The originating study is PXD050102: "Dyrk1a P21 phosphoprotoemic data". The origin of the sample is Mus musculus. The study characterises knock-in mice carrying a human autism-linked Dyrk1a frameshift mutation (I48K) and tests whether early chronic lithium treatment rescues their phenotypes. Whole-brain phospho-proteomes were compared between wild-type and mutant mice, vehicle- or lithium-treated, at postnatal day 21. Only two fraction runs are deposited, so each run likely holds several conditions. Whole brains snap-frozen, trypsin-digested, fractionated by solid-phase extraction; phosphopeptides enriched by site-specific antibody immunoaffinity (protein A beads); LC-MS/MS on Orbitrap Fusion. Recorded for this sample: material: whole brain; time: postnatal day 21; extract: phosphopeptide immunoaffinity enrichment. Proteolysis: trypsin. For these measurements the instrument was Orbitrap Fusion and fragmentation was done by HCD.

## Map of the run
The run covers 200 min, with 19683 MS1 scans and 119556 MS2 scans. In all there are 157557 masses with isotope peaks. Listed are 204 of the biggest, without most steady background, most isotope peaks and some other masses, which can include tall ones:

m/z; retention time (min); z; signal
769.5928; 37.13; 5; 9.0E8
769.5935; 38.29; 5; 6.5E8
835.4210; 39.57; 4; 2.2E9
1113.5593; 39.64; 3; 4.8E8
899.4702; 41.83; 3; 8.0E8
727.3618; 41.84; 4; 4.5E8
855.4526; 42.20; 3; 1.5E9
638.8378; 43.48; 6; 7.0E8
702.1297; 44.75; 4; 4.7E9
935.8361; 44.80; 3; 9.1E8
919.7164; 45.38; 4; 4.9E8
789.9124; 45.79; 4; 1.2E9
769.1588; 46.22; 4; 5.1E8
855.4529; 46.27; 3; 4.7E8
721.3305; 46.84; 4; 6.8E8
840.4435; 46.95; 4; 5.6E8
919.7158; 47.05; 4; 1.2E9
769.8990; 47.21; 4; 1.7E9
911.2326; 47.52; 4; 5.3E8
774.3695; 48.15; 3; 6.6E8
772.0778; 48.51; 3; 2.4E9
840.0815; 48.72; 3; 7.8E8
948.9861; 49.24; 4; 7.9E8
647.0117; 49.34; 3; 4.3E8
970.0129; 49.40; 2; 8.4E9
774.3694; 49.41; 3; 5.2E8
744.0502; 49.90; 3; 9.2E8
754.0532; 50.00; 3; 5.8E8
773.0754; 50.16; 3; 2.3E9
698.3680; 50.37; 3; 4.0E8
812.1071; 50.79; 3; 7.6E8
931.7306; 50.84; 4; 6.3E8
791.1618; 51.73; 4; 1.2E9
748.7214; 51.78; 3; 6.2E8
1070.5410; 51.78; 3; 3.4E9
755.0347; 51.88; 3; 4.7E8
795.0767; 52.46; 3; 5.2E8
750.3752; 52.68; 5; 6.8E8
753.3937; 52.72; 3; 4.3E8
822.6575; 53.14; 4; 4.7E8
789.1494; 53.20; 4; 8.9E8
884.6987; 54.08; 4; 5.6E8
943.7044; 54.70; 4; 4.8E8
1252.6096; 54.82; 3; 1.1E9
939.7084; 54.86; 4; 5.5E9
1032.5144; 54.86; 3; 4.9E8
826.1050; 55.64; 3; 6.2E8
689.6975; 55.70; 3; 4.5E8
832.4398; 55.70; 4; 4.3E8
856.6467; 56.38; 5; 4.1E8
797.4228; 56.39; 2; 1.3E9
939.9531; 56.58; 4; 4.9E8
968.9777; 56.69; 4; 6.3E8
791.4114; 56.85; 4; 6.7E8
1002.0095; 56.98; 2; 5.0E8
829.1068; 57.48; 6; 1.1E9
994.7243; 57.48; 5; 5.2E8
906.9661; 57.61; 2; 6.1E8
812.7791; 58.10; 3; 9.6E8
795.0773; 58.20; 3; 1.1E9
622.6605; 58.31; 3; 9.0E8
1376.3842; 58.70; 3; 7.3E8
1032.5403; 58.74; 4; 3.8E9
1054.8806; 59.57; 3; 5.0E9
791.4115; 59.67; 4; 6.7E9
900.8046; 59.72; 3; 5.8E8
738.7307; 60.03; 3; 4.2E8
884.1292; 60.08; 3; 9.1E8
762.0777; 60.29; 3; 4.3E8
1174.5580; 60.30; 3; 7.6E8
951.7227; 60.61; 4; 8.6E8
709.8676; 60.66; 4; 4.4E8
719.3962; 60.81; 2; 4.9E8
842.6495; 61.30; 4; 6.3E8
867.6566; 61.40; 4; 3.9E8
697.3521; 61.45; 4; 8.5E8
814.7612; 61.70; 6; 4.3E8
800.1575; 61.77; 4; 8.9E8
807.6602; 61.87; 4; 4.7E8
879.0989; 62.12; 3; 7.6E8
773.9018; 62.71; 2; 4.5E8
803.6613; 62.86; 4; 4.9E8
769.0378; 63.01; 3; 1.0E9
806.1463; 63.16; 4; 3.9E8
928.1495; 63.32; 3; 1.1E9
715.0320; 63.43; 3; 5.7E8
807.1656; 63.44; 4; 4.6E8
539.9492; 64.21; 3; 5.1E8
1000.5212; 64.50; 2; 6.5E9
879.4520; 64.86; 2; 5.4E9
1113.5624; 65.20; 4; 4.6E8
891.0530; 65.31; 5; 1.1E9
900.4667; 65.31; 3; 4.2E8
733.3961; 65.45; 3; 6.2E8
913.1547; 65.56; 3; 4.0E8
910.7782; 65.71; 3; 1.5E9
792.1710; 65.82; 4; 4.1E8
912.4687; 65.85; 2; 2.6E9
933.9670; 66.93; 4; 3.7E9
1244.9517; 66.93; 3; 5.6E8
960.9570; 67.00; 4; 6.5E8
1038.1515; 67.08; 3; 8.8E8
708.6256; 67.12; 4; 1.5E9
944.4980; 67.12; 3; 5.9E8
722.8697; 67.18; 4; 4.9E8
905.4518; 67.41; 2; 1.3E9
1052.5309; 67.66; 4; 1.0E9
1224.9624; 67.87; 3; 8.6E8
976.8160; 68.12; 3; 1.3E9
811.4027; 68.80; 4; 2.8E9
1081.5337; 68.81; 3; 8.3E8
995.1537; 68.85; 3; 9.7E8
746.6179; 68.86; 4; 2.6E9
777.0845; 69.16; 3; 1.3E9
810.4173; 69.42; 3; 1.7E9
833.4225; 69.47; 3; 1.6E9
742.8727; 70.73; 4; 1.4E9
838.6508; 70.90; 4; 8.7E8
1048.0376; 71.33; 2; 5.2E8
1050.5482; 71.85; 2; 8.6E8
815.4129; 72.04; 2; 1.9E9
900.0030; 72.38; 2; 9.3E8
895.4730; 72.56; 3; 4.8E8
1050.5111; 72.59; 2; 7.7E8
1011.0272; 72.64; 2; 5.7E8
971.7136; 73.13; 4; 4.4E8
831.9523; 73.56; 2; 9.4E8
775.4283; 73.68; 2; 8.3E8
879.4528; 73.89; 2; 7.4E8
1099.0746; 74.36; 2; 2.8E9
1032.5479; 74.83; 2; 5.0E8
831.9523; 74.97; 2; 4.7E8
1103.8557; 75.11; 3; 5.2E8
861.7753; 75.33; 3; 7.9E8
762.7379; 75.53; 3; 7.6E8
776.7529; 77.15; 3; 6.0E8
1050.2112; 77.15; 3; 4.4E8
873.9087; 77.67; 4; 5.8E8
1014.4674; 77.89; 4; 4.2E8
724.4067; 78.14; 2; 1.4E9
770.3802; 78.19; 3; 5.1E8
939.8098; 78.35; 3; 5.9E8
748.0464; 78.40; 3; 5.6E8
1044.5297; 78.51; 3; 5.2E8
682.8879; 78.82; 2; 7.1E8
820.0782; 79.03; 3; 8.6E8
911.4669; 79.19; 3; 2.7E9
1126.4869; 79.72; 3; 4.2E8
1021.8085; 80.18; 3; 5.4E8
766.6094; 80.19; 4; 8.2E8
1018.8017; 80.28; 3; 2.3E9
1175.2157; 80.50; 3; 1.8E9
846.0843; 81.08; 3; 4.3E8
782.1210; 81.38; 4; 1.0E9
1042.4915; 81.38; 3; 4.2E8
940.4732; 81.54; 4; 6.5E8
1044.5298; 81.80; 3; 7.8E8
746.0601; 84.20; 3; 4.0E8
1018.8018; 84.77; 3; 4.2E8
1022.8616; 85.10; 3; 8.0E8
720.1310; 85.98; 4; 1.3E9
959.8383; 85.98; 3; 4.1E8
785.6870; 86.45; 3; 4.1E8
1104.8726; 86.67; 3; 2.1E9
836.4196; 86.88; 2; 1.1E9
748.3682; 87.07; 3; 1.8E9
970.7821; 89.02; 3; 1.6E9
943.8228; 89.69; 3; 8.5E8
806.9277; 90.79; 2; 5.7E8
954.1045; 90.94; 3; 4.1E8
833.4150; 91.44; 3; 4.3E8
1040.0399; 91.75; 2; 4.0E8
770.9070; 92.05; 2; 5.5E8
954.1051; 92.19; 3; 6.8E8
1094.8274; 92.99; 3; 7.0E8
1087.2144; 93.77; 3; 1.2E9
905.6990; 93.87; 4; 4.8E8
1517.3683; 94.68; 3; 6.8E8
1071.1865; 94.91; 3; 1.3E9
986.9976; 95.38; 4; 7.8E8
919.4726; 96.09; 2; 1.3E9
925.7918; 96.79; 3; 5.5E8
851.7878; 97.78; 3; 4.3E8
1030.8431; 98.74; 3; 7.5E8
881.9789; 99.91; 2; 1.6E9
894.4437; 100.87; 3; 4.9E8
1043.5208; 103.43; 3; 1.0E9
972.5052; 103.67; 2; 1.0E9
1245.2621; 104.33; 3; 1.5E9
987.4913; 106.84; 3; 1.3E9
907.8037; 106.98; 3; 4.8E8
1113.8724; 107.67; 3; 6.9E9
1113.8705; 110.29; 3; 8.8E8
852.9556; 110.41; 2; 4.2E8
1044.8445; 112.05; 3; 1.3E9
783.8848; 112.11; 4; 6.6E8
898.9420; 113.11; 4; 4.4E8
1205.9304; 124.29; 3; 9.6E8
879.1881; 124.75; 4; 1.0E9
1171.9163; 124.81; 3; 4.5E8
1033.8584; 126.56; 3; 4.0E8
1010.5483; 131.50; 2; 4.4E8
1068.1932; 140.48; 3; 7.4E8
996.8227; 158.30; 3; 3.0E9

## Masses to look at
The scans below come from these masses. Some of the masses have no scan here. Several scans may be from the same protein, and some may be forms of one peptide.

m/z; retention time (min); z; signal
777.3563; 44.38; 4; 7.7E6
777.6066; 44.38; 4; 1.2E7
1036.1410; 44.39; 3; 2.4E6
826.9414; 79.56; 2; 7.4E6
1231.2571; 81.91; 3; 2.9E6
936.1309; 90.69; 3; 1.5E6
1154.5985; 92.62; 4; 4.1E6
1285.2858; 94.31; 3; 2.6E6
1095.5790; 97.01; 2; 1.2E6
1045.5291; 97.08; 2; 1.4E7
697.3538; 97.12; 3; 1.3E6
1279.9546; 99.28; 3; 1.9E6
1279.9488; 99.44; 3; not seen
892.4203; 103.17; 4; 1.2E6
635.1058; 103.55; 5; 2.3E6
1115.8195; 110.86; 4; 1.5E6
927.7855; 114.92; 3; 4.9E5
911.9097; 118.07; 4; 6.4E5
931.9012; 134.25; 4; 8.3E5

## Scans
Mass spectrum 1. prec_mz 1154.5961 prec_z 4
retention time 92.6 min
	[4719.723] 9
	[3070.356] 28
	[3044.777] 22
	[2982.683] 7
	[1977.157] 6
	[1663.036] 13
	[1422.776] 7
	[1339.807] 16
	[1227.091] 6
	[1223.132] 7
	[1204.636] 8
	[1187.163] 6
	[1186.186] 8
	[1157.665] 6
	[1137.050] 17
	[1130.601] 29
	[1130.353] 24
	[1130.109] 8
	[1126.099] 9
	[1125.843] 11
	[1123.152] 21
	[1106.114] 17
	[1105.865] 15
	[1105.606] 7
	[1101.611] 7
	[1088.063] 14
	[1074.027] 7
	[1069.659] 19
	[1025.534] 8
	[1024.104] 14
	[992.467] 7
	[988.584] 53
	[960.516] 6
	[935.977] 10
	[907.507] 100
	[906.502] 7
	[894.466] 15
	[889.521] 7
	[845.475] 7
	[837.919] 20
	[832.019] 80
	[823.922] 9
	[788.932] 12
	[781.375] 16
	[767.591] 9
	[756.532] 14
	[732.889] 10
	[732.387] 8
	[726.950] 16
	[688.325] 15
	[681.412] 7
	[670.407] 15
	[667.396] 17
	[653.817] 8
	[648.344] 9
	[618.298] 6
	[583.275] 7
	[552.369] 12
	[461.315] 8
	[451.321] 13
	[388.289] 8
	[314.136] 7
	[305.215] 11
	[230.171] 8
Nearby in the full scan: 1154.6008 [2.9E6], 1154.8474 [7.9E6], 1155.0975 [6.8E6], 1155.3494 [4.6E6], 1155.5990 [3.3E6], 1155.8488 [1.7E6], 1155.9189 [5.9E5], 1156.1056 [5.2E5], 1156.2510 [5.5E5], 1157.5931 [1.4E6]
Assignments: 451.321 -> y1 +K[TMTpro]; 552.369 -> y2 +T; 681.412 -> y3 +E; 907.507 -> y5 +PE; 1339.807 -> y6 +K[TMTpro]; 670.407 -> y6^2; 726.950 -> y7^2 +L; 1663.036 -> y9 +PI; 832.019 -> y9^2; 988.584 -> y12^2 +PTD; 1024.104 -> y13^2 +A; 1123.152 -> y15^2 +PT; 461.315 -> b1 +[TMTpro]-R; 618.298 -> b8^2; 653.817 -> b9^2 +A; 781.375 -> b12^2 +SPA; 837.919 -> b13^2 +L; 894.466 -> b14^2 +L; 1074.027 -> b17^2 +TEE; 1157.665 -> y16-H3PO4^2; 667.396 -> b3-H3PO4; 992.467 -> b6-H2O; 648.344 -> b10-H3PO4^2; 688.325 -> b10-H2O^2; 732.387 -> b12-H3PO4^2; 788.932 -> b13-H3PO4^2; 845.475 -> b14-H3PO4^2; 935.977 -> b15-H2O^2; 960.516 -> b16-H3PO4^2; 1137.050 -> b19-H3PO4^2; 1130.109 -> precursor-H3PO4^4; 314.136 -> internal-PTD; 583.275 -> internal-PTAPTD; 756.532 -> internal-PILK[TMTpro]; 305.215 -> whole tag; 732.889 -> b12-H3PO4^2 M+1; 1130.353 -> precursor-H3PO4^4 M+1; 1130.601 -> precursor-H3PO4^4 M+2
Candidates, best first:
1. [TMTpro]-RHS[Phospho]GTSPQASPALLTEEGS[Phospho]PTAPTDPILK[TMTpro]PEETK[TMTpro] | 0.45
2. [TMTpro]-RHSGTS[Phospho]PQASPALLTEEGS[Phospho]PTAPTDPILK[TMTpro]PEETK[TMTpro] | 0.45
Positional isomers that this scan does not fully resolve.

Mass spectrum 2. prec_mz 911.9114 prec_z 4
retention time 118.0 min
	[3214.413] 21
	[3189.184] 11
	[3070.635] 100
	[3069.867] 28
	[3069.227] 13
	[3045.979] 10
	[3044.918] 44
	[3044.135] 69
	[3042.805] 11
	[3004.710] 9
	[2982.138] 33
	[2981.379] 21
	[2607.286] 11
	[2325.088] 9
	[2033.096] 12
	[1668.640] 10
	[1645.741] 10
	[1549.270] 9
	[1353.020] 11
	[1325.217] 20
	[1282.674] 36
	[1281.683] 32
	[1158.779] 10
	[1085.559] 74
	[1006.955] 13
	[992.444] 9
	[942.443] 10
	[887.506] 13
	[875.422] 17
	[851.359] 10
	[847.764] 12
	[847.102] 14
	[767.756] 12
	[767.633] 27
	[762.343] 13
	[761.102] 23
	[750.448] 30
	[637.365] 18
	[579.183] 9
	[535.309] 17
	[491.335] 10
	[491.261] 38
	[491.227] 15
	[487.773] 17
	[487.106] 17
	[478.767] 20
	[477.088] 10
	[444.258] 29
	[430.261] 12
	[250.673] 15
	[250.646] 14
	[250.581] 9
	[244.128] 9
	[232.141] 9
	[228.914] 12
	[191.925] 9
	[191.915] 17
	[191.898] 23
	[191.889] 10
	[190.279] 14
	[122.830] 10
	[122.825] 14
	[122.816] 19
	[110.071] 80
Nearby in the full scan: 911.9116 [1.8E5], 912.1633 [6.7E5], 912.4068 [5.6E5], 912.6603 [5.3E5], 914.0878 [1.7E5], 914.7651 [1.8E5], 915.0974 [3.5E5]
Assignments: 232.141 -> y2 +GR; 762.343 -> y7; 875.422 -> y8 +I; 1085.559 -> y10 +PI; 1281.683 -> y12 +PV; 637.365 -> b3 +[TMTpro]-AFN; 750.448 -> b4 +L; 887.506 -> b5 +H; 444.258 -> b5^2; 478.767 -> b6-H3PO4^2; 535.309 -> b7-H3PO4^2; 110.071 -> imm. H
Candidates, best first:
1. [TMTpro]-AFNLHS[Phospho]LSSES[Phospho]EDDTEHPVPIIVSNDDGR | 0.25
2. [TMTpro]-AFNLHS[Phospho]LSS[Phospho]ESEDDTEHPVPIIVSNDDGR | 0.20
3. [TMTpro]-AFNLHS[Phospho]LS[Phospho]SESEDDTEHPVPIIVSNDDGR | 0.20
4. [TMTpro]-AFNLHS[Phospho]LSSESEDDT[Phospho]EHPVPIIVSNDDGR | 0.15
Positional isomers that this scan does not fully resolve.

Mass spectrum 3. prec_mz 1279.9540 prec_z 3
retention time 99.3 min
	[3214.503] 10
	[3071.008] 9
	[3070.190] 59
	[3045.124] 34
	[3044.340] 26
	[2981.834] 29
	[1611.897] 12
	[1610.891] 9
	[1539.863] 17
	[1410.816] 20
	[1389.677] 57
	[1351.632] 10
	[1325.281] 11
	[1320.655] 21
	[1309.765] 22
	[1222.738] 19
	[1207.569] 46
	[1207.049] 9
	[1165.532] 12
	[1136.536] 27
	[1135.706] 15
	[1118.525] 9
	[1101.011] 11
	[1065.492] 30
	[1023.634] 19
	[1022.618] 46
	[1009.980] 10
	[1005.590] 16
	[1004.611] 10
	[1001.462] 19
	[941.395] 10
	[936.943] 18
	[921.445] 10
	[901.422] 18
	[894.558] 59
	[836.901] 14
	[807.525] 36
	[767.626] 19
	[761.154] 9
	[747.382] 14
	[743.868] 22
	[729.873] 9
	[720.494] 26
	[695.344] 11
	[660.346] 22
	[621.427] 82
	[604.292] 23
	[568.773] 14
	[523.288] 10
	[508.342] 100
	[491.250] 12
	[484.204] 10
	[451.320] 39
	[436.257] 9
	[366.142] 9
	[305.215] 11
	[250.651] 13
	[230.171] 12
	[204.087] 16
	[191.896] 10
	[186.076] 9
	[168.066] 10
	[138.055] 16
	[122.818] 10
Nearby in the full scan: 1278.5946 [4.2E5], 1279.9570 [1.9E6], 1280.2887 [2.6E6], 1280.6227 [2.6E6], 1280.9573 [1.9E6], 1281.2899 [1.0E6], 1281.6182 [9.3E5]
Assignments: 451.320 -> y1 +K[TMTpro]; 508.342 -> y2 +G; 621.427 -> y3 +L; 720.494 -> y4 +V; 807.525 -> y5 +S; 894.558 -> y6 +S; 1022.618 -> y7 +Q; 1135.706 -> y8 +I; 1222.738 -> y9 +S; 1309.765 -> y10 +S; 1410.816 -> y11 +T; 1539.863 -> y12 +E; 1610.891 -> y13 +A; 436.257 -> b1 +[TMTpro]-M; 523.288 -> b2 +S; 660.346 -> b3 +H; 747.382 -> b4 +S; 921.445 -> b6 +SS; 1065.492 -> b8 +GS; 1136.536 -> b9 +A; 568.773 -> b9^2; 1207.569 -> b10 +A; 604.292 -> b10^2; 1320.655 -> b11 +L; 1004.611 -> y7-H2O; 1005.590 -> y7-NH3; 1118.525 -> b9-H2O; 1389.677 -> b12-H3PO4; 695.344 -> b12-H3PO4^2; 743.868 -> b13-H3PO4^2; 836.901 -> b15-H3PO4^2; 901.422 -> b16-H3PO4^2; 941.395 -> b16-H2O^2; 936.943 -> b17-H3PO4^2; 1001.462 -> b18-H3PO4^2; 1101.011 -> b20-H3PO4^2; 1165.532 -> b21-H3PO4^2; 484.204 -> internal-PGEEA; 305.215 -> whole tag; 1611.897 -> y13 M+1
Candidates, best first:
1. [TMTpro]-MSHSSSGSAALS[Phospho]PGEEAEQAETSSIQSSVLGK[TMTpro] | 0.99

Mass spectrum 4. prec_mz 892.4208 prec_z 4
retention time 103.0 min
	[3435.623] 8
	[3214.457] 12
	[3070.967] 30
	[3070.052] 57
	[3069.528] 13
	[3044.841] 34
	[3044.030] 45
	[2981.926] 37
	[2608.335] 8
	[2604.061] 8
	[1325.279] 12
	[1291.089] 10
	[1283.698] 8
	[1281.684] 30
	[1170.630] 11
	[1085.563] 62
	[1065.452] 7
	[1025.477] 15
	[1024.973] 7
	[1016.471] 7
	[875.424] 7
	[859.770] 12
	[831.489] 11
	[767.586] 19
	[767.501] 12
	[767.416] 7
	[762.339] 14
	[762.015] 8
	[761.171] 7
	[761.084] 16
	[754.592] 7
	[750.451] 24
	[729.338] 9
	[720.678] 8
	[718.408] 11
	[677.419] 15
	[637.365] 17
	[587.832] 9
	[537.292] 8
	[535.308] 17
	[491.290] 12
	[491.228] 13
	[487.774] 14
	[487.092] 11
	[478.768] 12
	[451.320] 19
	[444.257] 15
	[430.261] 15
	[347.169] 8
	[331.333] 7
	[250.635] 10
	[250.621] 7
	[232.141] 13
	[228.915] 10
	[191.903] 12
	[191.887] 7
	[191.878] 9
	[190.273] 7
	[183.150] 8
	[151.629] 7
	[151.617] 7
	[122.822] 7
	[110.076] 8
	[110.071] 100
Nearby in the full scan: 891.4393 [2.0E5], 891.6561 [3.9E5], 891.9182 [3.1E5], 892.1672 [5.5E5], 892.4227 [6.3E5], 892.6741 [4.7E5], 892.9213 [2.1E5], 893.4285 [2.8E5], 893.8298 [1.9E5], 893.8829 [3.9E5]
Assignments: 232.141 -> y2 +GR; 347.169 -> y3 +D; 762.339 -> y7; 875.424 -> y8 +I; 1085.563 -> y10 +PI; 1281.684 -> y12 +PV; 637.365 -> b3 +[TMTpro]-AFN; 750.451 -> b4 +L; 444.257 -> b5^2 +H; 478.768 -> b6-H3PO4^2; 535.308 -> b7-H3PO4^2; 1024.973 -> b16-H3PO4^2; 1065.452 -> b16-NH3^2; 110.071 -> imm. H; 1025.477 -> b16-H3PO4^2 M+1
Candidates, best first:
1. [TMTpro]-AFNLHS[Phospho]LSSESEDDTEHPVPIIVSNDDGR isolated at M+2 | 0.30
2. [TMTpro]-AFNLHSLSSES[Phospho]EDDTEHPVPIIVSNDDGR isolated at M+2 | 0.20
3. [TMTpro]-AFNLHSLSS[Phospho]ESEDDTEHPVPIIVSNDDGR isolated at M+2 | 0.20
4. [TMTpro]-AFNLHSLSSESEDDT[Phospho]EHPVPIIVSNDDGR isolated at M+2 | 0.10
Positional isomers that this scan does not fully resolve.

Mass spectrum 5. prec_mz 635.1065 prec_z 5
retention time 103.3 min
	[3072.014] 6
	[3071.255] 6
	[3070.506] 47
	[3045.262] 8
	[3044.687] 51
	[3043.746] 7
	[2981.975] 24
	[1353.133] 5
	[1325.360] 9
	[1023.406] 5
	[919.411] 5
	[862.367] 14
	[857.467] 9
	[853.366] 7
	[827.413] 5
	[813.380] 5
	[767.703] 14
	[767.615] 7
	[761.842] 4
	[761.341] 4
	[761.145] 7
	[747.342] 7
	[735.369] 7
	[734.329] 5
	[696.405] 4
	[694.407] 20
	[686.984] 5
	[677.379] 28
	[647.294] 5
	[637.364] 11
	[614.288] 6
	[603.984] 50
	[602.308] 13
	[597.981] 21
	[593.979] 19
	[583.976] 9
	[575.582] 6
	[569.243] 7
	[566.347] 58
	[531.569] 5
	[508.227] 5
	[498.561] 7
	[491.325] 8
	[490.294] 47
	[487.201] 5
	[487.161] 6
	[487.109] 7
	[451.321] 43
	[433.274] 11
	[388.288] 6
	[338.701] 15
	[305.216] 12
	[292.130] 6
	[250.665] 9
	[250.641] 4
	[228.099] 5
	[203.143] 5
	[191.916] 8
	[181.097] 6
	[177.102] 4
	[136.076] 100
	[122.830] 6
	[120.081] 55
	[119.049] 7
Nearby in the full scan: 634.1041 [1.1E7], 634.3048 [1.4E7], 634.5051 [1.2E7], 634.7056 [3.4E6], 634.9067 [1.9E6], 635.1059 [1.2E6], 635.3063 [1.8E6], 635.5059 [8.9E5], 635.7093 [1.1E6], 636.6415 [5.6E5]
Assignments: 451.321 -> y1 +K[TMTpro]; 694.407 -> y3 +NE; 857.467 -> y4 +Y; 433.274 -> b1 +[TMTpro]-Q; 677.379 -> y3-NH3; 338.701 -> y3-H2O^2; 120.081 -> imm. F; 136.076 -> imm. Y; 305.216 -> whole tag
Candidates, best first:
1. [TMTpro]-QTSEVSY[Phospho]HLEM[Oxidation]SFFEVYNEK[TMTpro] | 0.40
2. [TMTpro]-QT[Phospho]SEVSYHLEM[Oxidation]SFFEVYNEK[TMTpro] | 0.15
Positional isomers that this scan does not fully resolve.

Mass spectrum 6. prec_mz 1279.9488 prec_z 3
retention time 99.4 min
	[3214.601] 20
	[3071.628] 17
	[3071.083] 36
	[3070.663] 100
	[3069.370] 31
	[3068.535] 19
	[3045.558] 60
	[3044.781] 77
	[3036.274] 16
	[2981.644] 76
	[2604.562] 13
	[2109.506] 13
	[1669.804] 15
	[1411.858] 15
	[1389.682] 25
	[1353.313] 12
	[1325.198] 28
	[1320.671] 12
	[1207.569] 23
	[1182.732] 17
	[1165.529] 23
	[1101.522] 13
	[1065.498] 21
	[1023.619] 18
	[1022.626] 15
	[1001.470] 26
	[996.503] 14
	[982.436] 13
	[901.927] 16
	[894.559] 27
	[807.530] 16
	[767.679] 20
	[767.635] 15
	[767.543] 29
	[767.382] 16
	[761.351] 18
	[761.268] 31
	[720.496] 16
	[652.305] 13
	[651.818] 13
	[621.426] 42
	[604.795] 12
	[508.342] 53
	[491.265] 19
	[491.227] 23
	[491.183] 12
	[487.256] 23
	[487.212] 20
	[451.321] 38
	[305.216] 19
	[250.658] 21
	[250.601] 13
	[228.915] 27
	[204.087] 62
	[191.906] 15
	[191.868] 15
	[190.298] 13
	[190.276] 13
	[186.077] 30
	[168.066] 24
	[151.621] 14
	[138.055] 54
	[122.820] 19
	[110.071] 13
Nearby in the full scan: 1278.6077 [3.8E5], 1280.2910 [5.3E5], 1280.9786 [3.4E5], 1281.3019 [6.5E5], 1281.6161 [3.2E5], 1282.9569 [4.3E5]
Same precursor as scan 3 and at about the same time. Recurring here: scan 3's b10, y1, y2, y3, y4, y5, y6 and y7.
Assignments: 451.321 -> y1 +K[TMTpro]; 508.342 -> y2 +G; 621.426 -> y3 +L; 720.496 -> y4 +V; 807.530 -> y5 +S; 894.559 -> y6 +S; 1022.626 -> y7 +Q; 1065.498 -> b8; 1207.569 -> b10 +AA; 1389.682 -> b12-H3PO4; 1001.470 -> b18-H3PO4^2; 1165.529 -> b21-H3PO4^2; 110.071 -> imm. H; 305.216 -> whole tag
Candidates, best first:
1. [TMTpro]-MSHSSSGSAALS[Phospho]PGEEAEQAETSSIQSSVLGK[TMTpro] | 0.85

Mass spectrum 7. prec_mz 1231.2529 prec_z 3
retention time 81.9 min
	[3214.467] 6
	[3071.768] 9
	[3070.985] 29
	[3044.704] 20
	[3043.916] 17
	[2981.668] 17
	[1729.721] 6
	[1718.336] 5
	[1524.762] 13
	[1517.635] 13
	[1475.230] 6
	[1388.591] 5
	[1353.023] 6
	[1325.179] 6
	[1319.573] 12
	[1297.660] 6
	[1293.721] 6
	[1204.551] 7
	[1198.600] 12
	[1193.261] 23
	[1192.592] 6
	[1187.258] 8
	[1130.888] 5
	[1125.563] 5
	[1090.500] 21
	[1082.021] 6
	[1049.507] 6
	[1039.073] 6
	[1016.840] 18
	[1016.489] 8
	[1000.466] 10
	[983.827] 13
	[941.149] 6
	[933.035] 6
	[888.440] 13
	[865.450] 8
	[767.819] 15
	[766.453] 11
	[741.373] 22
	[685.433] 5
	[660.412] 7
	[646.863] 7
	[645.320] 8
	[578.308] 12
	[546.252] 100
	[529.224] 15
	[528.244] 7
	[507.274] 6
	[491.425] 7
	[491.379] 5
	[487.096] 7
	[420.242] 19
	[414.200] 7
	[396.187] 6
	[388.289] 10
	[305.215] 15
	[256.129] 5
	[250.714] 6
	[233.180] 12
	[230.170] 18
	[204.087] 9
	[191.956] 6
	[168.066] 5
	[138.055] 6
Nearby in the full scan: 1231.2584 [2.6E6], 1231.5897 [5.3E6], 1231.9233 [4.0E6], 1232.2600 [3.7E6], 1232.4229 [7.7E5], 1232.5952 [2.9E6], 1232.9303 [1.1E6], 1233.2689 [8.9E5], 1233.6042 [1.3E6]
Assignments: 546.252 -> y6; 645.320 -> y7 +V; 1000.466 -> y10 +PEE; 933.035 -> y12^2 +K[TMTpro]K[TMTpro]; 1039.073 -> y14^2 +PD; 420.242 -> b1 +[TMTpro]-D; 507.274 -> b2 +S; 578.308 -> b3 +A; 741.373 -> b4 +Y; 888.440 -> b5 +F; 1090.500 -> b7 +SD; 1204.551 -> b8 +N; 1319.573 -> b9 +D; 528.244 -> y6-H2O; 529.224 -> y6-NH3; 1388.591 -> b10-H3PO4; 1517.635 -> b11-H3PO4; 1729.721 -> b13-H3PO4; 1297.660 -> b15-H3PO4^2; 1475.230 -> b18-H3PO4^2; 1524.762 -> b19-H3PO4^2; 1198.600 -> precursor-H3PO4^3; 256.129 -> internal-PGT; 414.200 -> internal-PGTSA; 305.215 -> whole tag
Candidates, best first:
1. [TMTpro]-DSAYFSDNDS[Phospho]EPDK[TMTpro]K[TMTpro]PEEVPGTSAN | 0.99

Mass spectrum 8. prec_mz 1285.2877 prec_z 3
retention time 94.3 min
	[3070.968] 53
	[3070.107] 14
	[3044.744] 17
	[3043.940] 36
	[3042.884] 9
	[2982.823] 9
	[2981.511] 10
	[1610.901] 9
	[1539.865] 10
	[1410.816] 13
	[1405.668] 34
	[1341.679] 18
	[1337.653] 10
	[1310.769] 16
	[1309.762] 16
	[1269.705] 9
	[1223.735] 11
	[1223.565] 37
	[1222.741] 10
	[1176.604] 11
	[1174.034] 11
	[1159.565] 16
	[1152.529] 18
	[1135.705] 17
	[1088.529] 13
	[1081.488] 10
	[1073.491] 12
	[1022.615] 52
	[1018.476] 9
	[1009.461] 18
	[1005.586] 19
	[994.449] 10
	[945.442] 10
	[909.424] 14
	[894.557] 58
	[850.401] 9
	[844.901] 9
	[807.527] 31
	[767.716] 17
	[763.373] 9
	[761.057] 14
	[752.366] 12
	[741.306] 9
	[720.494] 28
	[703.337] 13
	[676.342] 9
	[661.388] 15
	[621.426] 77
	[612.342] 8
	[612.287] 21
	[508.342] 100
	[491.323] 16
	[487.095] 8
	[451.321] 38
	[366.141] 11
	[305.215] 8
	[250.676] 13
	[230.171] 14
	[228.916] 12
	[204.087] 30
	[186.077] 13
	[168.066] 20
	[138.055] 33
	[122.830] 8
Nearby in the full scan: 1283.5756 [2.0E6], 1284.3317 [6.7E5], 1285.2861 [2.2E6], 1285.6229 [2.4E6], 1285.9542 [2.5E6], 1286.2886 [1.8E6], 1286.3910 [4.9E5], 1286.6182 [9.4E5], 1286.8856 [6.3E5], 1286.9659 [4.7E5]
Relative to scan 3, this peptide measures about 16.00 Da heavier. The peaks in common include scan 3's y6, y7, y8, y9, y10, y11, y12 and y13. Shifted by that mass: that scan's b3 to 676.342, b4 to 763.373, b8 to 1081.488, b9 to 1152.529, b10 to 1223.565.
Assignments: 451.321 -> y1 +K[TMTpro]; 508.342 -> y2 +G; 621.426 -> y3 +L; 720.494 -> y4 +V; 807.527 -> y5 +S; 894.557 -> y6 +S; 1022.615 -> y7 +Q; 1135.705 -> y8 +I; 1222.741 -> y9 +S; 1309.762 -> y10 +S; 1410.816 -> y11 +T; 1539.865 -> y12 +E; 1610.901 -> y13 +A; 676.342 -> b3 +[TMTpro]-M[Oxidation]SH; 763.373 -> b4 +S; 850.401 -> b5 +S; 994.449 -> b7 +SG; 1081.488 -> b8 +S; 1152.529 -> b9 +A; 1223.565 -> b10 +A; 612.287 -> b10^2; 1005.586 -> y7-NH3; 612.342 -> b3-CH4SO; 1088.529 -> b9-CH4SO; 1159.565 -> b10-CH4SO; 1405.668 -> b12-H3PO4; 703.337 -> b12-H3PO4^2; 844.901 -> b15-H3PO4^2; 909.424 -> b16-H3PO4^2; 1009.461 -> b18-H3PO4^2; 1073.491 -> b19-H3PO4^2; 305.215 -> whole tag; 1223.735 -> y9 M+1; 1310.769 -> y10 M+1
Candidates, best first:
1. [TMTpro]-M[Oxidation]SHSSSGSAALS[Phospho]PGEEAEQAETSSIQSSVLGK[TMTpro] | 0.99

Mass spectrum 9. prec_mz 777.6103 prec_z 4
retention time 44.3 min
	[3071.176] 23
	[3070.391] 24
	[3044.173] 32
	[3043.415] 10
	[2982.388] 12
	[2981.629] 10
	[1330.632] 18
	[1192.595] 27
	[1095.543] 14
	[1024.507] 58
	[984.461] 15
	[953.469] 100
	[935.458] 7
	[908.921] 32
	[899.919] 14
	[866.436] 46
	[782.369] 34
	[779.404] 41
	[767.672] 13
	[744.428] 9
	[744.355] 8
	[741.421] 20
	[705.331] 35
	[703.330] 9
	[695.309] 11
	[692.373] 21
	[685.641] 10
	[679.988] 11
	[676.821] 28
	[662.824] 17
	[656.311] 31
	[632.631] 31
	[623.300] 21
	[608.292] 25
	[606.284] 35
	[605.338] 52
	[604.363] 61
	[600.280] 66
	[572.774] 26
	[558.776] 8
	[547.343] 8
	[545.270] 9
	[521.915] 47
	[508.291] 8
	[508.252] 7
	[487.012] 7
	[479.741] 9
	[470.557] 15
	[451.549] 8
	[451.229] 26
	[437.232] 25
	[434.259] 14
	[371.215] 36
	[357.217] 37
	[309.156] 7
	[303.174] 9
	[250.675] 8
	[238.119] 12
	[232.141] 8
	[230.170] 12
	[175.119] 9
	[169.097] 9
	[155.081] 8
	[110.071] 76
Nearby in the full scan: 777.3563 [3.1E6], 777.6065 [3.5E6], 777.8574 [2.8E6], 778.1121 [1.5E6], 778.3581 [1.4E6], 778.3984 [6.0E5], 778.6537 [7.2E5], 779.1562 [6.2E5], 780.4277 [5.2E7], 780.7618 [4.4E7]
Assignments: 175.119 -> y1 +R; 232.141 -> y2 +G; 508.291 -> y4 +YL; 605.338 -> y5 +P; 303.174 -> y5^2; 692.373 -> y6 +S; 779.404 -> y7 +S; 866.436 -> y8 +S; 953.469 -> y9 +S; 1024.507 -> y10 +A; 1095.543 -> y11 +A; 1192.595 -> y12 +P; 434.259 -> b1 +[TMTpro]-E; 547.343 -> b2 +L; 604.363 -> b3 +G; 741.421 -> b4 +H; 371.215 -> b4^2; 451.229 -> b5^2 +C[Carbamidomethyl]; 479.741 -> b6^2 +G; 508.252 -> b7^2 +G; 572.774 -> b8^2 +E; 608.292 -> b9^2 +A; 676.821 -> b10^2 +H; 451.549 -> b10^3; 705.331 -> b11^2 +G; 470.557 -> b11^3; 782.369 -> b13^2 +PG; 521.915 -> b13^3; 935.458 -> y9-H2O; 908.921 -> b16-H3PO4^2; 155.081 -> internal-GP; 169.097 -> internal-PA; 309.156 -> internal-GPGP; 110.071 -> imm. H
Candidates, best first:
1. [TMTpro]-ELGHC[Carbamidomethyl]GGEAHGPGPSS[Phospho]PAASSSSPYLGR isolated at M+1 | 0.80
2. [TMTpro]-ELGHC[Carbamidomethyl]GGEAHGPGPS[Phospho]SPAASSSSPYLGR isolated at M+1 | 0.20
Positional isomers that this scan does not fully resolve.

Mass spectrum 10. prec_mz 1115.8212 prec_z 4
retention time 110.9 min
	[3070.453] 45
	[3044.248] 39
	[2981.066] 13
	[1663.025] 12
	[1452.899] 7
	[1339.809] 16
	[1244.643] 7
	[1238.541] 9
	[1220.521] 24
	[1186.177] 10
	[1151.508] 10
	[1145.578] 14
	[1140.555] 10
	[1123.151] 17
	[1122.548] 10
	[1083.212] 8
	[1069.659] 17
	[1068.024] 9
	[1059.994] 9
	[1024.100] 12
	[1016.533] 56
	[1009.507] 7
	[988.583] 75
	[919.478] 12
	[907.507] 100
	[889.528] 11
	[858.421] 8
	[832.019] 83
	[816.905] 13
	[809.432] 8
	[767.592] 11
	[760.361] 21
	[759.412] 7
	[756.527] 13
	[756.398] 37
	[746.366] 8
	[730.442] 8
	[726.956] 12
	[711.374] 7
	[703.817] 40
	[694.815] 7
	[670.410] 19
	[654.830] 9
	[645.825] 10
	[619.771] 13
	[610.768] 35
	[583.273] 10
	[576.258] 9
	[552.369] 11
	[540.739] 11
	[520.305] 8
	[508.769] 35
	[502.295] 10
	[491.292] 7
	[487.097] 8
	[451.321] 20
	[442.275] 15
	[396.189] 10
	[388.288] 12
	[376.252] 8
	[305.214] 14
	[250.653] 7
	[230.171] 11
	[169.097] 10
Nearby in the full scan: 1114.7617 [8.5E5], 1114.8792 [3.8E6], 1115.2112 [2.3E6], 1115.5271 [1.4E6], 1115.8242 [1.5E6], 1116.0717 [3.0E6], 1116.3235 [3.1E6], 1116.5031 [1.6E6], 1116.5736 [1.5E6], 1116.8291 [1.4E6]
Assignments: 451.321 -> y1 +K[TMTpro]; 552.369 -> y2 +T; 907.507 -> y5 +PEE; 1339.809 -> y6 +K[TMTpro]; 670.410 -> y6^2; 1452.899 -> y7 +L; 726.956 -> y7^2; 1663.025 -> y9 +PI; 832.019 -> y9^2; 889.528 -> y10^2 +D; 988.583 -> y12^2 +PT; 1024.100 -> y13^2 +A; 1123.151 -> y15^2 +PT; 442.275 -> b1 +[TMTpro]-H; 540.739 -> b7^2; 1151.508 -> b8 +A; 576.258 -> b8^2; 1186.177 -> y17-H2O^2; 756.398 -> b5-H3PO4; 1220.521 -> b9-H3PO4; 610.768 -> b9-H3PO4^2; 694.815 -> b11-H3PO4^2; 858.421 -> b14-H3PO4^2; 169.097 -> internal-PA; 583.273 -> internal-PTAPTD; 756.527 -> internal-PILK[TMTpro]; 305.214 -> whole tag
Candidates, best first:
1. [TMTpro]-HSGTS[Phospho]PQ[Deamidated]AS[Phospho]PALLTEEGSPTAPTDPILK[TMTpro]PEETK[TMTpro] | 0.90

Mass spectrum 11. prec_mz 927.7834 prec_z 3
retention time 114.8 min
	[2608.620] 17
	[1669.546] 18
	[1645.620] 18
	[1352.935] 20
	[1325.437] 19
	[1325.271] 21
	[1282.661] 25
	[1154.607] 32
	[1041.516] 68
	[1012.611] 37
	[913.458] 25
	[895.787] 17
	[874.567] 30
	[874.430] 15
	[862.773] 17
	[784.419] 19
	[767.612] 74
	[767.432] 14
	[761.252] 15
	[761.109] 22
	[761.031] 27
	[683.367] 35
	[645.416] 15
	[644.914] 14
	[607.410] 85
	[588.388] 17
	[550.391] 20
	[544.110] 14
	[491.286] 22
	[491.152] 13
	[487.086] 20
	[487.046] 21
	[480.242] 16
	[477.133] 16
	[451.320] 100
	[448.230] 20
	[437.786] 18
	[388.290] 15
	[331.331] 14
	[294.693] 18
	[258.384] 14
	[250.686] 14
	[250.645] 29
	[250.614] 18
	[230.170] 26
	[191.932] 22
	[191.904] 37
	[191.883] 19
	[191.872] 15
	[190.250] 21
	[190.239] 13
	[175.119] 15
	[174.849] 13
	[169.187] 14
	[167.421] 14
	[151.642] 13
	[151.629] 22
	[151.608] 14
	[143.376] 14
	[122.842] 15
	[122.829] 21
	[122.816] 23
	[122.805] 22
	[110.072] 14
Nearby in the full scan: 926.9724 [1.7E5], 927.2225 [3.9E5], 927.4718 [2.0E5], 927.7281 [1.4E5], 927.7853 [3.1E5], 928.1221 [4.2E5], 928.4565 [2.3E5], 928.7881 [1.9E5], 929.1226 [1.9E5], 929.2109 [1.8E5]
Assignments: 451.320 -> y1 +K[TMTpro]; 550.391 -> y2 +V; 607.410 -> y3 +G; 874.567 -> y6 +PGL; 437.786 -> y6^2; 683.367 -> b4; 784.419 -> b5 +T; 913.458 -> b6 +E; 1041.516 -> b7 +Q; 1154.607 -> b8 +L; 1282.661 -> b9 +Q
Candidates, best first:
1. [TMTpro]-GTGYTEQLQQYS[Phospho]S[Phospho]PGLGVK[TMTpro] | 0.65
2. [TMTpro]-GTGYTEQLQQY[Phospho]SS[Phospho]PGLGVK[TMTpro] | 0.25
3. [TMTpro]-GTGYTEQLQQY[Phospho]S[Phospho]SPGLGVK[TMTpro] | 0.05
Positional isomers that this scan does not fully resolve.

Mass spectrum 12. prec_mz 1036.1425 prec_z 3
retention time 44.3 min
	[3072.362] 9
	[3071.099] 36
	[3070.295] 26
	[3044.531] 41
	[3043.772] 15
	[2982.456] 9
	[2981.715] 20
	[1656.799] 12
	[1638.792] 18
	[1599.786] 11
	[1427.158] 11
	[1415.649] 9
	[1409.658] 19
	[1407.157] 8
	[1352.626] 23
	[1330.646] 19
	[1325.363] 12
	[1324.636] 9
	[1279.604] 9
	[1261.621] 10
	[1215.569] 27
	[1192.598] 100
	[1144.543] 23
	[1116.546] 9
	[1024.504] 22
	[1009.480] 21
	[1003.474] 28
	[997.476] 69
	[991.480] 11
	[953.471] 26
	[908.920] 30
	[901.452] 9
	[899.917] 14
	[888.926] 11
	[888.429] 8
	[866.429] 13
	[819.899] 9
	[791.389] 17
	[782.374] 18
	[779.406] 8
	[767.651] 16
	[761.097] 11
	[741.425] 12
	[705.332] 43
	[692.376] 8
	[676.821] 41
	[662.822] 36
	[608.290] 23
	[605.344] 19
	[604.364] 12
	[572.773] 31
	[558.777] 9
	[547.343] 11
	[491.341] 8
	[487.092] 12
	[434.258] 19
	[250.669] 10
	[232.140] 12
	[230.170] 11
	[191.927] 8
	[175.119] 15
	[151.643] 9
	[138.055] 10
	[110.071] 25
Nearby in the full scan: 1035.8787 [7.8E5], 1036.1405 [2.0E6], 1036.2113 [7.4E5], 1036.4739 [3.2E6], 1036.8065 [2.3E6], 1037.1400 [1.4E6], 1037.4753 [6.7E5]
Assignments: 175.119 -> y1 +R; 232.140 -> y2 +G; 605.344 -> y5 +PYL; 692.376 -> y6 +S; 779.406 -> y7 +S; 866.429 -> y8 +S; 953.471 -> y9 +S; 1024.504 -> y10 +A; 1192.598 -> y12 +PA; 434.258 -> b1 +[TMTpro]-E; 547.343 -> b2 +L; 604.364 -> b3 +G; 741.425 -> b4 +H; 901.452 -> b5 +C[Carbamidomethyl]; 1144.543 -> b8 +GGE; 572.773 -> b8^2; 1215.569 -> b9 +A; 608.290 -> b9^2; 1352.626 -> b10 +H; 676.821 -> b10^2; 1409.658 -> b11 +G; 705.332 -> b11^2; 782.374 -> b13^2 +PG; 1261.621 -> y13-H3PO4; 1599.786 -> y17-H3PO4; 1656.799 -> y18-H3PO4; 997.476 -> b7-H2O; 908.920 -> b16-H3PO4^2; 1116.546 -> a8; 1324.636 -> a10; 1003.474 -> precursor-H3PO4^3; 110.071 -> imm. H
Candidates, best first:
1. [TMTpro]-ELGHC[Carbamidomethyl]GGEAHGPGPSS[Phospho]PAASSSSPYLGR | 0.95

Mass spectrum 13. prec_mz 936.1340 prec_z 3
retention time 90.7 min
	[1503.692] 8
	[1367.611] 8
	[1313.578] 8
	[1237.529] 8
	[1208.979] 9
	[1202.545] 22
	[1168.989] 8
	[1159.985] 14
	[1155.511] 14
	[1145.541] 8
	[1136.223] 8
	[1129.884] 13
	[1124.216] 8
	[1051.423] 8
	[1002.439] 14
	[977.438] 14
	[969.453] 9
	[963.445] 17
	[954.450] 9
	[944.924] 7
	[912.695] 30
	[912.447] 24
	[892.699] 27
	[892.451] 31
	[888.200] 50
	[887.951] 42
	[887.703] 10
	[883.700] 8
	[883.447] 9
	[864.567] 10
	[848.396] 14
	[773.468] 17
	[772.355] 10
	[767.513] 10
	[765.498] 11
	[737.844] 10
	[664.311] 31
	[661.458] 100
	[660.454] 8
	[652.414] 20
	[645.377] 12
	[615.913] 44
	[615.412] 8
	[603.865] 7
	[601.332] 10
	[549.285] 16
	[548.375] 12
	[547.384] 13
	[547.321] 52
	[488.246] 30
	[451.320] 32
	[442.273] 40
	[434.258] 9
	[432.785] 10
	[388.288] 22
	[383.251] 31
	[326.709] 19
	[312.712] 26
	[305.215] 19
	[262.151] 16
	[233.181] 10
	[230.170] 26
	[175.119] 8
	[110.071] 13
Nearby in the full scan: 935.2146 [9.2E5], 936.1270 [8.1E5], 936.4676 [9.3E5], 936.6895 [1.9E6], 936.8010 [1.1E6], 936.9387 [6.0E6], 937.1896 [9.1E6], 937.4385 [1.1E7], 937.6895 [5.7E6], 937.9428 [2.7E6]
Assignments: 175.119 -> y1 +R; 262.151 -> y2 +S; 488.246 -> y4 +PE; 601.332 -> y5 +L; 848.396 -> y7 +SC[Carbamidomethyl]; 977.438 -> y8 +E; 442.273 -> b1 +[TMTpro]-H; 652.414 -> b3 +PI; 326.709 -> b3^2; 765.498 -> b4 +L; 383.251 -> b4^2; 864.567 -> b5 +V; 432.785 -> b5^2; 547.321 -> b7^2 +ND; 603.865 -> b8^2 +I; 1145.541 -> y10-H3PO4; 1202.545 -> y11-H3PO4; 645.377 -> b9-H2O^2; 110.071 -> imm. H; 305.215 -> whole tag
Candidates, best first:
1. [TMTpro]-HPILVNDITAQGS[Phospho]VESC[Carbamidomethyl]LPESR | 0.90
2. [TMTpro]-HPILVNDIT[Phospho]AQGSVESC[Carbamidomethyl]LPESR | 0.05
Positional isomers that this scan does not fully resolve.

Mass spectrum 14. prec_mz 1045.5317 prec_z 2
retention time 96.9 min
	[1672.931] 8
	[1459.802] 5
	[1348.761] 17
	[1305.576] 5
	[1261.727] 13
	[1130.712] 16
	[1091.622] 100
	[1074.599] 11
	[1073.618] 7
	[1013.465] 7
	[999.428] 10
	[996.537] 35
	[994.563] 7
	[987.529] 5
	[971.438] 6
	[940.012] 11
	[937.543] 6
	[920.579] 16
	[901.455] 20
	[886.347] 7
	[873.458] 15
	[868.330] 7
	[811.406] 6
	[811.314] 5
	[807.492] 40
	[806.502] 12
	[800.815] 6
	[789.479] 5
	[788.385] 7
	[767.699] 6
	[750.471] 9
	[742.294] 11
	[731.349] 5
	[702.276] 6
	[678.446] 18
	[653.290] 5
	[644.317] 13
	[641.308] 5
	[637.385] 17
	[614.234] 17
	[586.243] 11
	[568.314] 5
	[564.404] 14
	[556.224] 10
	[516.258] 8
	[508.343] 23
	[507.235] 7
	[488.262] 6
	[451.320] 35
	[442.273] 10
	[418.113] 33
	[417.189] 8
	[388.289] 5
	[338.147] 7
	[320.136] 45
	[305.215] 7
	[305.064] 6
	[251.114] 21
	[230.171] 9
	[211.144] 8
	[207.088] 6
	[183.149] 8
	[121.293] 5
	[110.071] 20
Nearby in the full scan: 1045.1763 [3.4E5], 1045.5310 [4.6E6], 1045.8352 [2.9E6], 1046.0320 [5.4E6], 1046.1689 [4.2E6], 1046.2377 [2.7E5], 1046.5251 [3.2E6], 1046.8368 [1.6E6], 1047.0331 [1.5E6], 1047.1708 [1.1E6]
Assignments: 451.320 -> y1 +K[TMTpro]; 564.404 -> y2 +L; 678.446 -> y3 +N; 806.502 -> y4 +Q; 937.543 -> y5 +M; 994.563 -> y6 +G; 1091.622 -> y7 +P; 1261.727 -> y9 +GL; 1348.761 -> y10 +S; 1672.931 -> y13 +PVQ; 251.114 -> b2 +[Acetyl]-AH; 418.113 -> b3 +S[Phospho]; 614.234 -> b5 +PV; 742.294 -> b6 +Q; 886.347 -> b8 +SG; 999.428 -> b9 +L; 789.479 -> y4-NH3; 1074.599 -> y7-NH3; 1459.802 -> y11-NH3; 940.012 -> y15-H3PO4^2; 320.136 -> b3-H3PO4; 417.189 -> b4-H3PO4; 516.258 -> b5-H3PO4; 644.317 -> b6-H3PO4; 731.349 -> b7-H3PO4; 811.314 -> b7-H2O; 868.330 -> b8-H2O; 901.455 -> b9-H3PO4; 586.243 -> a5; 971.438 -> a9; 996.537 -> precursor-H3PO4^2; 183.149 -> internal-LP-CO; 211.144 -> internal-LP; 305.064 -> internal-HS[Phospho]; 641.308 -> internal-PGMQNL; 110.071 -> imm. H; 305.215 -> whole tag
Candidates, best first:
1. [Acetyl]-AHS[Phospho]PVQSGLPGMQNLK[TMTpro] | 0.99

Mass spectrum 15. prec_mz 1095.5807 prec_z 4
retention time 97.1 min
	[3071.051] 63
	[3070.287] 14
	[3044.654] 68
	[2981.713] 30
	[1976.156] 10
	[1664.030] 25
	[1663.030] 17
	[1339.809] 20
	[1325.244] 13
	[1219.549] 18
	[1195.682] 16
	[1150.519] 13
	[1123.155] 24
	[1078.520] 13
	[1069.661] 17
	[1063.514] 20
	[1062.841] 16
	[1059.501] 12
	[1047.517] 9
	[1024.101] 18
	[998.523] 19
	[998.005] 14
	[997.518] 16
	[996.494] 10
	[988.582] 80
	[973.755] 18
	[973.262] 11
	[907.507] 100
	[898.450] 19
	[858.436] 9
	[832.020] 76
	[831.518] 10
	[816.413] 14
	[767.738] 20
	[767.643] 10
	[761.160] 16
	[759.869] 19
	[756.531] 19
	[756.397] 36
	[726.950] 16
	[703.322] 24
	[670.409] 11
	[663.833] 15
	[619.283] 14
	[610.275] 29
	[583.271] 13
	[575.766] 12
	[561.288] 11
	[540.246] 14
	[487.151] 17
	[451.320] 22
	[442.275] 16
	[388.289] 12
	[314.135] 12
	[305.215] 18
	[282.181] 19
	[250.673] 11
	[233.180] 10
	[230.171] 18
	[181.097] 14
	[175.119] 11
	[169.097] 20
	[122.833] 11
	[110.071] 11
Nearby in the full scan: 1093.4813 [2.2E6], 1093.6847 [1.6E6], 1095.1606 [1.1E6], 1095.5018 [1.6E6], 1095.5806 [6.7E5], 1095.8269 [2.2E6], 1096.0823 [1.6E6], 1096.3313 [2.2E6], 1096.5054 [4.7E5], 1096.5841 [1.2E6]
Against scan 10, this peptide measures about 80.96 Da lighter. Recurring here: scan 10's y6, y6^2, y7^2, y9, y9^2, y12^2, y13^2 and y15^2.
Assignments: 451.320 -> y1 +K[TMTpro]; 907.507 -> y5; 1339.809 -> y6 +K[TMTpro]; 670.409 -> y6^2; 726.950 -> y7^2 +L; 1663.030 -> y9 +PI; 832.020 -> y9^2; 1976.156 -> y12 +PTD; 988.582 -> y12^2; 1024.101 -> y13^2 +A; 1123.155 -> y15^2 +PT; 442.275 -> b1 +[TMTpro]-H; 540.246 -> b7^2; 1150.519 -> b8 +A; 575.766 -> b8^2; 619.283 -> b9^2 +S; 703.322 -> b11^2 +PA; 759.869 -> b12^2 +L; 816.413 -> b13^2 +L; 756.397 -> b5-H3PO4; 1219.549 -> b9-H2O; 610.275 -> b9-H2O^2; 169.097 -> internal-PA; 282.181 -> internal-PAL; 314.135 -> internal-PTD; 583.271 -> internal-PTAPTD; 756.531 -> internal-PILK[TMTpro]; 110.071 -> imm. H; 305.215 -> whole tag; 1664.030 -> y9 M+1
Candidates, best first:
1. [TMTpro]-HSGTS[Phospho]PQASPALLTEEGSPTAPTDPILK[TMTpro]PEETK[TMTpro] | 0.80
2. [TMTpro]-HS[Phospho]GTSPQASPALLTEEGSPTAPTDPILK[TMTpro]PEETK[TMTpro] | 0.10
3. [TMTpro]-HSGT[Phospho]SPQASPALLTEEGSPTAPTDPILK[TMTpro]PEETK[TMTpro] | 0.10
Positional isomers that this scan does not fully resolve.

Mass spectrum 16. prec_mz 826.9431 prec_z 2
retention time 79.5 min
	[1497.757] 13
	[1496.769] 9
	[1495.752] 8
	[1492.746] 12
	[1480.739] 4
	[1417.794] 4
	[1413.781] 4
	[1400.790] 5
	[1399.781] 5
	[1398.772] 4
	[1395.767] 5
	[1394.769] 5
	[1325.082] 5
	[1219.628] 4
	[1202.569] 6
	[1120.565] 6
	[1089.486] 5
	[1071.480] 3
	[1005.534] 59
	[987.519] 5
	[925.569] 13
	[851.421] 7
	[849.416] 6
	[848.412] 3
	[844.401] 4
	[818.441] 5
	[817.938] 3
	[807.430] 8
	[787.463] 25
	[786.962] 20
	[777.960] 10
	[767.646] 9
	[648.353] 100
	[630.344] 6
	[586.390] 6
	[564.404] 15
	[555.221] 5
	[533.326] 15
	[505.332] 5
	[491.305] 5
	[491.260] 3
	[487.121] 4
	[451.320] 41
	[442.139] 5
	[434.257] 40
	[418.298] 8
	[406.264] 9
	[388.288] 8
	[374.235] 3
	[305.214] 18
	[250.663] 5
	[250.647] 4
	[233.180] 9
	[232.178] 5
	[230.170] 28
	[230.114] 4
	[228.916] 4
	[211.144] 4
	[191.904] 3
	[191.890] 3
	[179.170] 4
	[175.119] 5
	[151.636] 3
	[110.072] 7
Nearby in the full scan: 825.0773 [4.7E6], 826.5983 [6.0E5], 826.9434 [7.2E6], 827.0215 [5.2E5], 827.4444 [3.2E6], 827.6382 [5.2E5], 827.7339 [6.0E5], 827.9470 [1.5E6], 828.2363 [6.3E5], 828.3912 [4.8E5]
Assignments: 451.320 -> y1 +K[TMTpro]; 564.404 -> y2 +I; 807.430 -> y3 +Y[Phospho]; 1005.534 -> y5 +PT; 1120.565 -> y6 +D; 1219.628 -> y7 +V; 434.257 -> b1 +[TMTpro]-E; 533.326 -> b2 +V; 648.353 -> b3 +D; 1089.486 -> b6 +PTY[Phospho]; 1202.569 -> b7 +I; 987.519 -> y5-H2O; 630.344 -> b3-H2O; 1071.480 -> b6-H2O; 406.264 -> a1; 505.332 -> a2; 777.960 -> precursor-H3PO4^2; 817.938 -> precursor-H2O^2; 442.139 -> internal-PTY[Phospho]; 555.221 -> internal-PTY[Phospho]I; 305.214 -> whole tag; 818.441 -> precursor-H2O^2 M+1
Candidates, best first:
1. [TMTpro]-EVDPTY[Phospho]IK[TMTpro] | 0.99

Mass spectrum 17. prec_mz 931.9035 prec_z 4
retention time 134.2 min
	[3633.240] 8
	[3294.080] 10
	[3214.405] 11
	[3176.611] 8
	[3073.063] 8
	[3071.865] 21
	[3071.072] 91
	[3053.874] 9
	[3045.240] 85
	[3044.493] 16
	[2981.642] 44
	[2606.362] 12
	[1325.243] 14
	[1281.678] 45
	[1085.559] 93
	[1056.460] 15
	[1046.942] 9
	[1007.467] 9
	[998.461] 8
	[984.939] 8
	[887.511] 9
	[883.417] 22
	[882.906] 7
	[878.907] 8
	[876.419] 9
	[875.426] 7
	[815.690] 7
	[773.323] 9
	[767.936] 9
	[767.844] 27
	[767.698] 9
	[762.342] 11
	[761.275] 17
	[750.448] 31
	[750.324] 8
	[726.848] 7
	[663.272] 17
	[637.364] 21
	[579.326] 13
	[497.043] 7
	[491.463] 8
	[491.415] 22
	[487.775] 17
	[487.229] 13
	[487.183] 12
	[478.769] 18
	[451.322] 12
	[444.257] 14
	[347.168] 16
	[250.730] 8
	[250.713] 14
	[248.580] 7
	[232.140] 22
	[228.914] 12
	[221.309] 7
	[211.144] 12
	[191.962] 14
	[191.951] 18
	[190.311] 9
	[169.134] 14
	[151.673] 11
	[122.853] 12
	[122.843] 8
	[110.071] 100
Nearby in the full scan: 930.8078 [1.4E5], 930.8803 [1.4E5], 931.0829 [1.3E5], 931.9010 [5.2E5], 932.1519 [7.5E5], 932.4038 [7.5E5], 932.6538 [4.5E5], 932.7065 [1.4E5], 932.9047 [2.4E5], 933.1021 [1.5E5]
Assignments: 232.140 -> y2 +GR; 347.168 -> y3 +D; 663.272 -> y6 +SND; 762.342 -> y7 +V; 875.426 -> y8 +I; 1085.559 -> y10 +PI; 1281.678 -> y12 +PV; 637.364 -> b3 +[TMTpro]-AFN; 750.448 -> b4 +L; 887.511 -> b5 +H; 444.257 -> b5^2; 478.769 -> b6-H3PO4^2; 726.848 -> b10-H3PO4^2; 211.144 -> internal-PI; 110.071 -> imm. H
Candidates, best first:
1. [TMTpro]-AFNLHS[Phospho]LSS[Phospho]ES[Phospho]EDDTEHPVPIIVSNDDGR | 0.20
2. [TMTpro]-AFNLHS[Phospho]LS[Phospho]SES[Phospho]EDDTEHPVPIIVSNDDGR | 0.20
3. [TMTpro]-AFNLHS[Phospho]LSS[Phospho]ESEDDT[Phospho]EHPVPIIVSNDDGR | 0.15
4. [TMTpro]-AFNLHS[Phospho]LS[Phospho]SESEDDT[Phospho]EHPVPIIVSNDDGR | 0.15
Positional isomers that this scan does not fully resolve.

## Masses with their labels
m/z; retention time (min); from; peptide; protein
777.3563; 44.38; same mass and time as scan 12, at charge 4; [TMTpro]-ELGHC[Carbamidomethyl]GGEAHGPGPSS[Phospho]PAASSSSPYLGR; Lmtk2
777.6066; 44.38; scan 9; [TMTpro]-ELGHC[Carbamidomethyl]GGEAHGPGPSS[Phospho]PAASSSSPYLGR isolated at M+1 (site uncertain); Lmtk2
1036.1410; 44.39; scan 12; [TMTpro]-ELGHC[Carbamidomethyl]GGEAHGPGPSS[Phospho]PAASSSSPYLGR; Lmtk2
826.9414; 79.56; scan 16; [TMTpro]-EVDPTY[Phospho]IK[TMTpro]; Ephb6
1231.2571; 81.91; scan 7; [TMTpro]-DSAYFSDNDS[Phospho]EPDK[TMTpro]K[TMTpro]PEEVPGTSAN; Lmtk2
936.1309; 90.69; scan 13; [TMTpro]-HPILVNDITAQGS[Phospho]VESC[Carbamidomethyl]LPESR (site uncertain); Lmtk2
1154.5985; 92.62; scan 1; [TMTpro]-RHS[Phospho]GTSPQASPALLTEEGS[Phospho]PTAPTDPILK[TMTpro]PEETK[TMTpro] (site uncertain); Lmtk2
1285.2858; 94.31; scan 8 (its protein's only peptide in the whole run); [TMTpro]-M[Oxidation]SHSSSGSAALS[Phospho]PGEEAEQAETSSIQSSVLGK[TMTpro]; Supt20h (rests on one peptide)
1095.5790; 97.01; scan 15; [TMTpro]-HSGTS[Phospho]PQASPALLTEEGSPTAPTDPILK[TMTpro]PEETK[TMTpro] (site uncertain); Lmtk2
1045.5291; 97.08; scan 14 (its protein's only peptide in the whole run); [Acetyl]-AHS[Phospho]PVQSGLPGMQNLK[TMTpro]; Stk24 (rests on one peptide)
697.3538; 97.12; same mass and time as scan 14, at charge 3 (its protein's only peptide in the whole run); [Acetyl]-AHS[Phospho]PVQSGLPGMQNLK[TMTpro]; Stk24 (rests on one peptide)
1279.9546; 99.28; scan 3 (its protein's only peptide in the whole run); [TMTpro]-MSHSSSGSAALS[Phospho]PGEEAEQAETSSIQSSVLGK[TMTpro]; Supt20h (rests on one peptide)
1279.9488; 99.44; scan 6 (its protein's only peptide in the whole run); [TMTpro]-MSHSSSGSAALS[Phospho]PGEEAEQAETSSIQSSVLGK[TMTpro]; Supt20h (rests on one peptide)
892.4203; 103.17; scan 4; [TMTpro]-AFNLHS[Phospho]LSSESEDDTEHPVPIIVSNDDGR isolated at M+2 (site uncertain); Lmtk2
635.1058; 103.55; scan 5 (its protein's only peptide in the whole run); [TMTpro]-QTSEVSY[Phospho]HLEM[Oxidation]SFFEVYNEK[TMTpro] (only a guess); Kif14, if the peptide is right (rests on one peptide)
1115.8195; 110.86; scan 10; [TMTpro]-HSGTS[Phospho]PQ[Deamidated]AS[Phospho]PALLTEEGSPTAPTDPILK[TMTpro]PEETK[TMTpro]; Lmtk2
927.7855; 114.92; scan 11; [TMTpro]-GTGYTEQLQQYS[Phospho]S[Phospho]PGLGVK[TMTpro] (site uncertain); Ephb6
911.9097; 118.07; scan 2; [TMTpro]-AFNLHS[Phospho]LSSES[Phospho]EDDTEHPVPIIVSNDDGR (only a guess); Lmtk2, if the peptide is right
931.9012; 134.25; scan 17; [TMTpro]-AFNLHS[Phospho]LSS[Phospho]ES[Phospho]EDDTEHPVPIIVSNDDGR (only a guess); Lmtk2, if the peptide is right

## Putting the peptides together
- Scans 1, 4, 7, 9, 10, 12, 13 and 15: 6 peptides of Serine/threonine-protein kinase LMTK2 (Lmtk2, Q3TYD6). These scans cover residues 779-812, 870-891, 1071-1095, 1269-1297 and 1344-1371 of its 1471 residues. Scans 2 and 17 may belong here too.
- Scans 11 and 16: 2 peptides of Ephrin type-B receptor 6 (Ephb6, O08644). These scans cover residues 618-636 and 657-664 of its 1014 residues.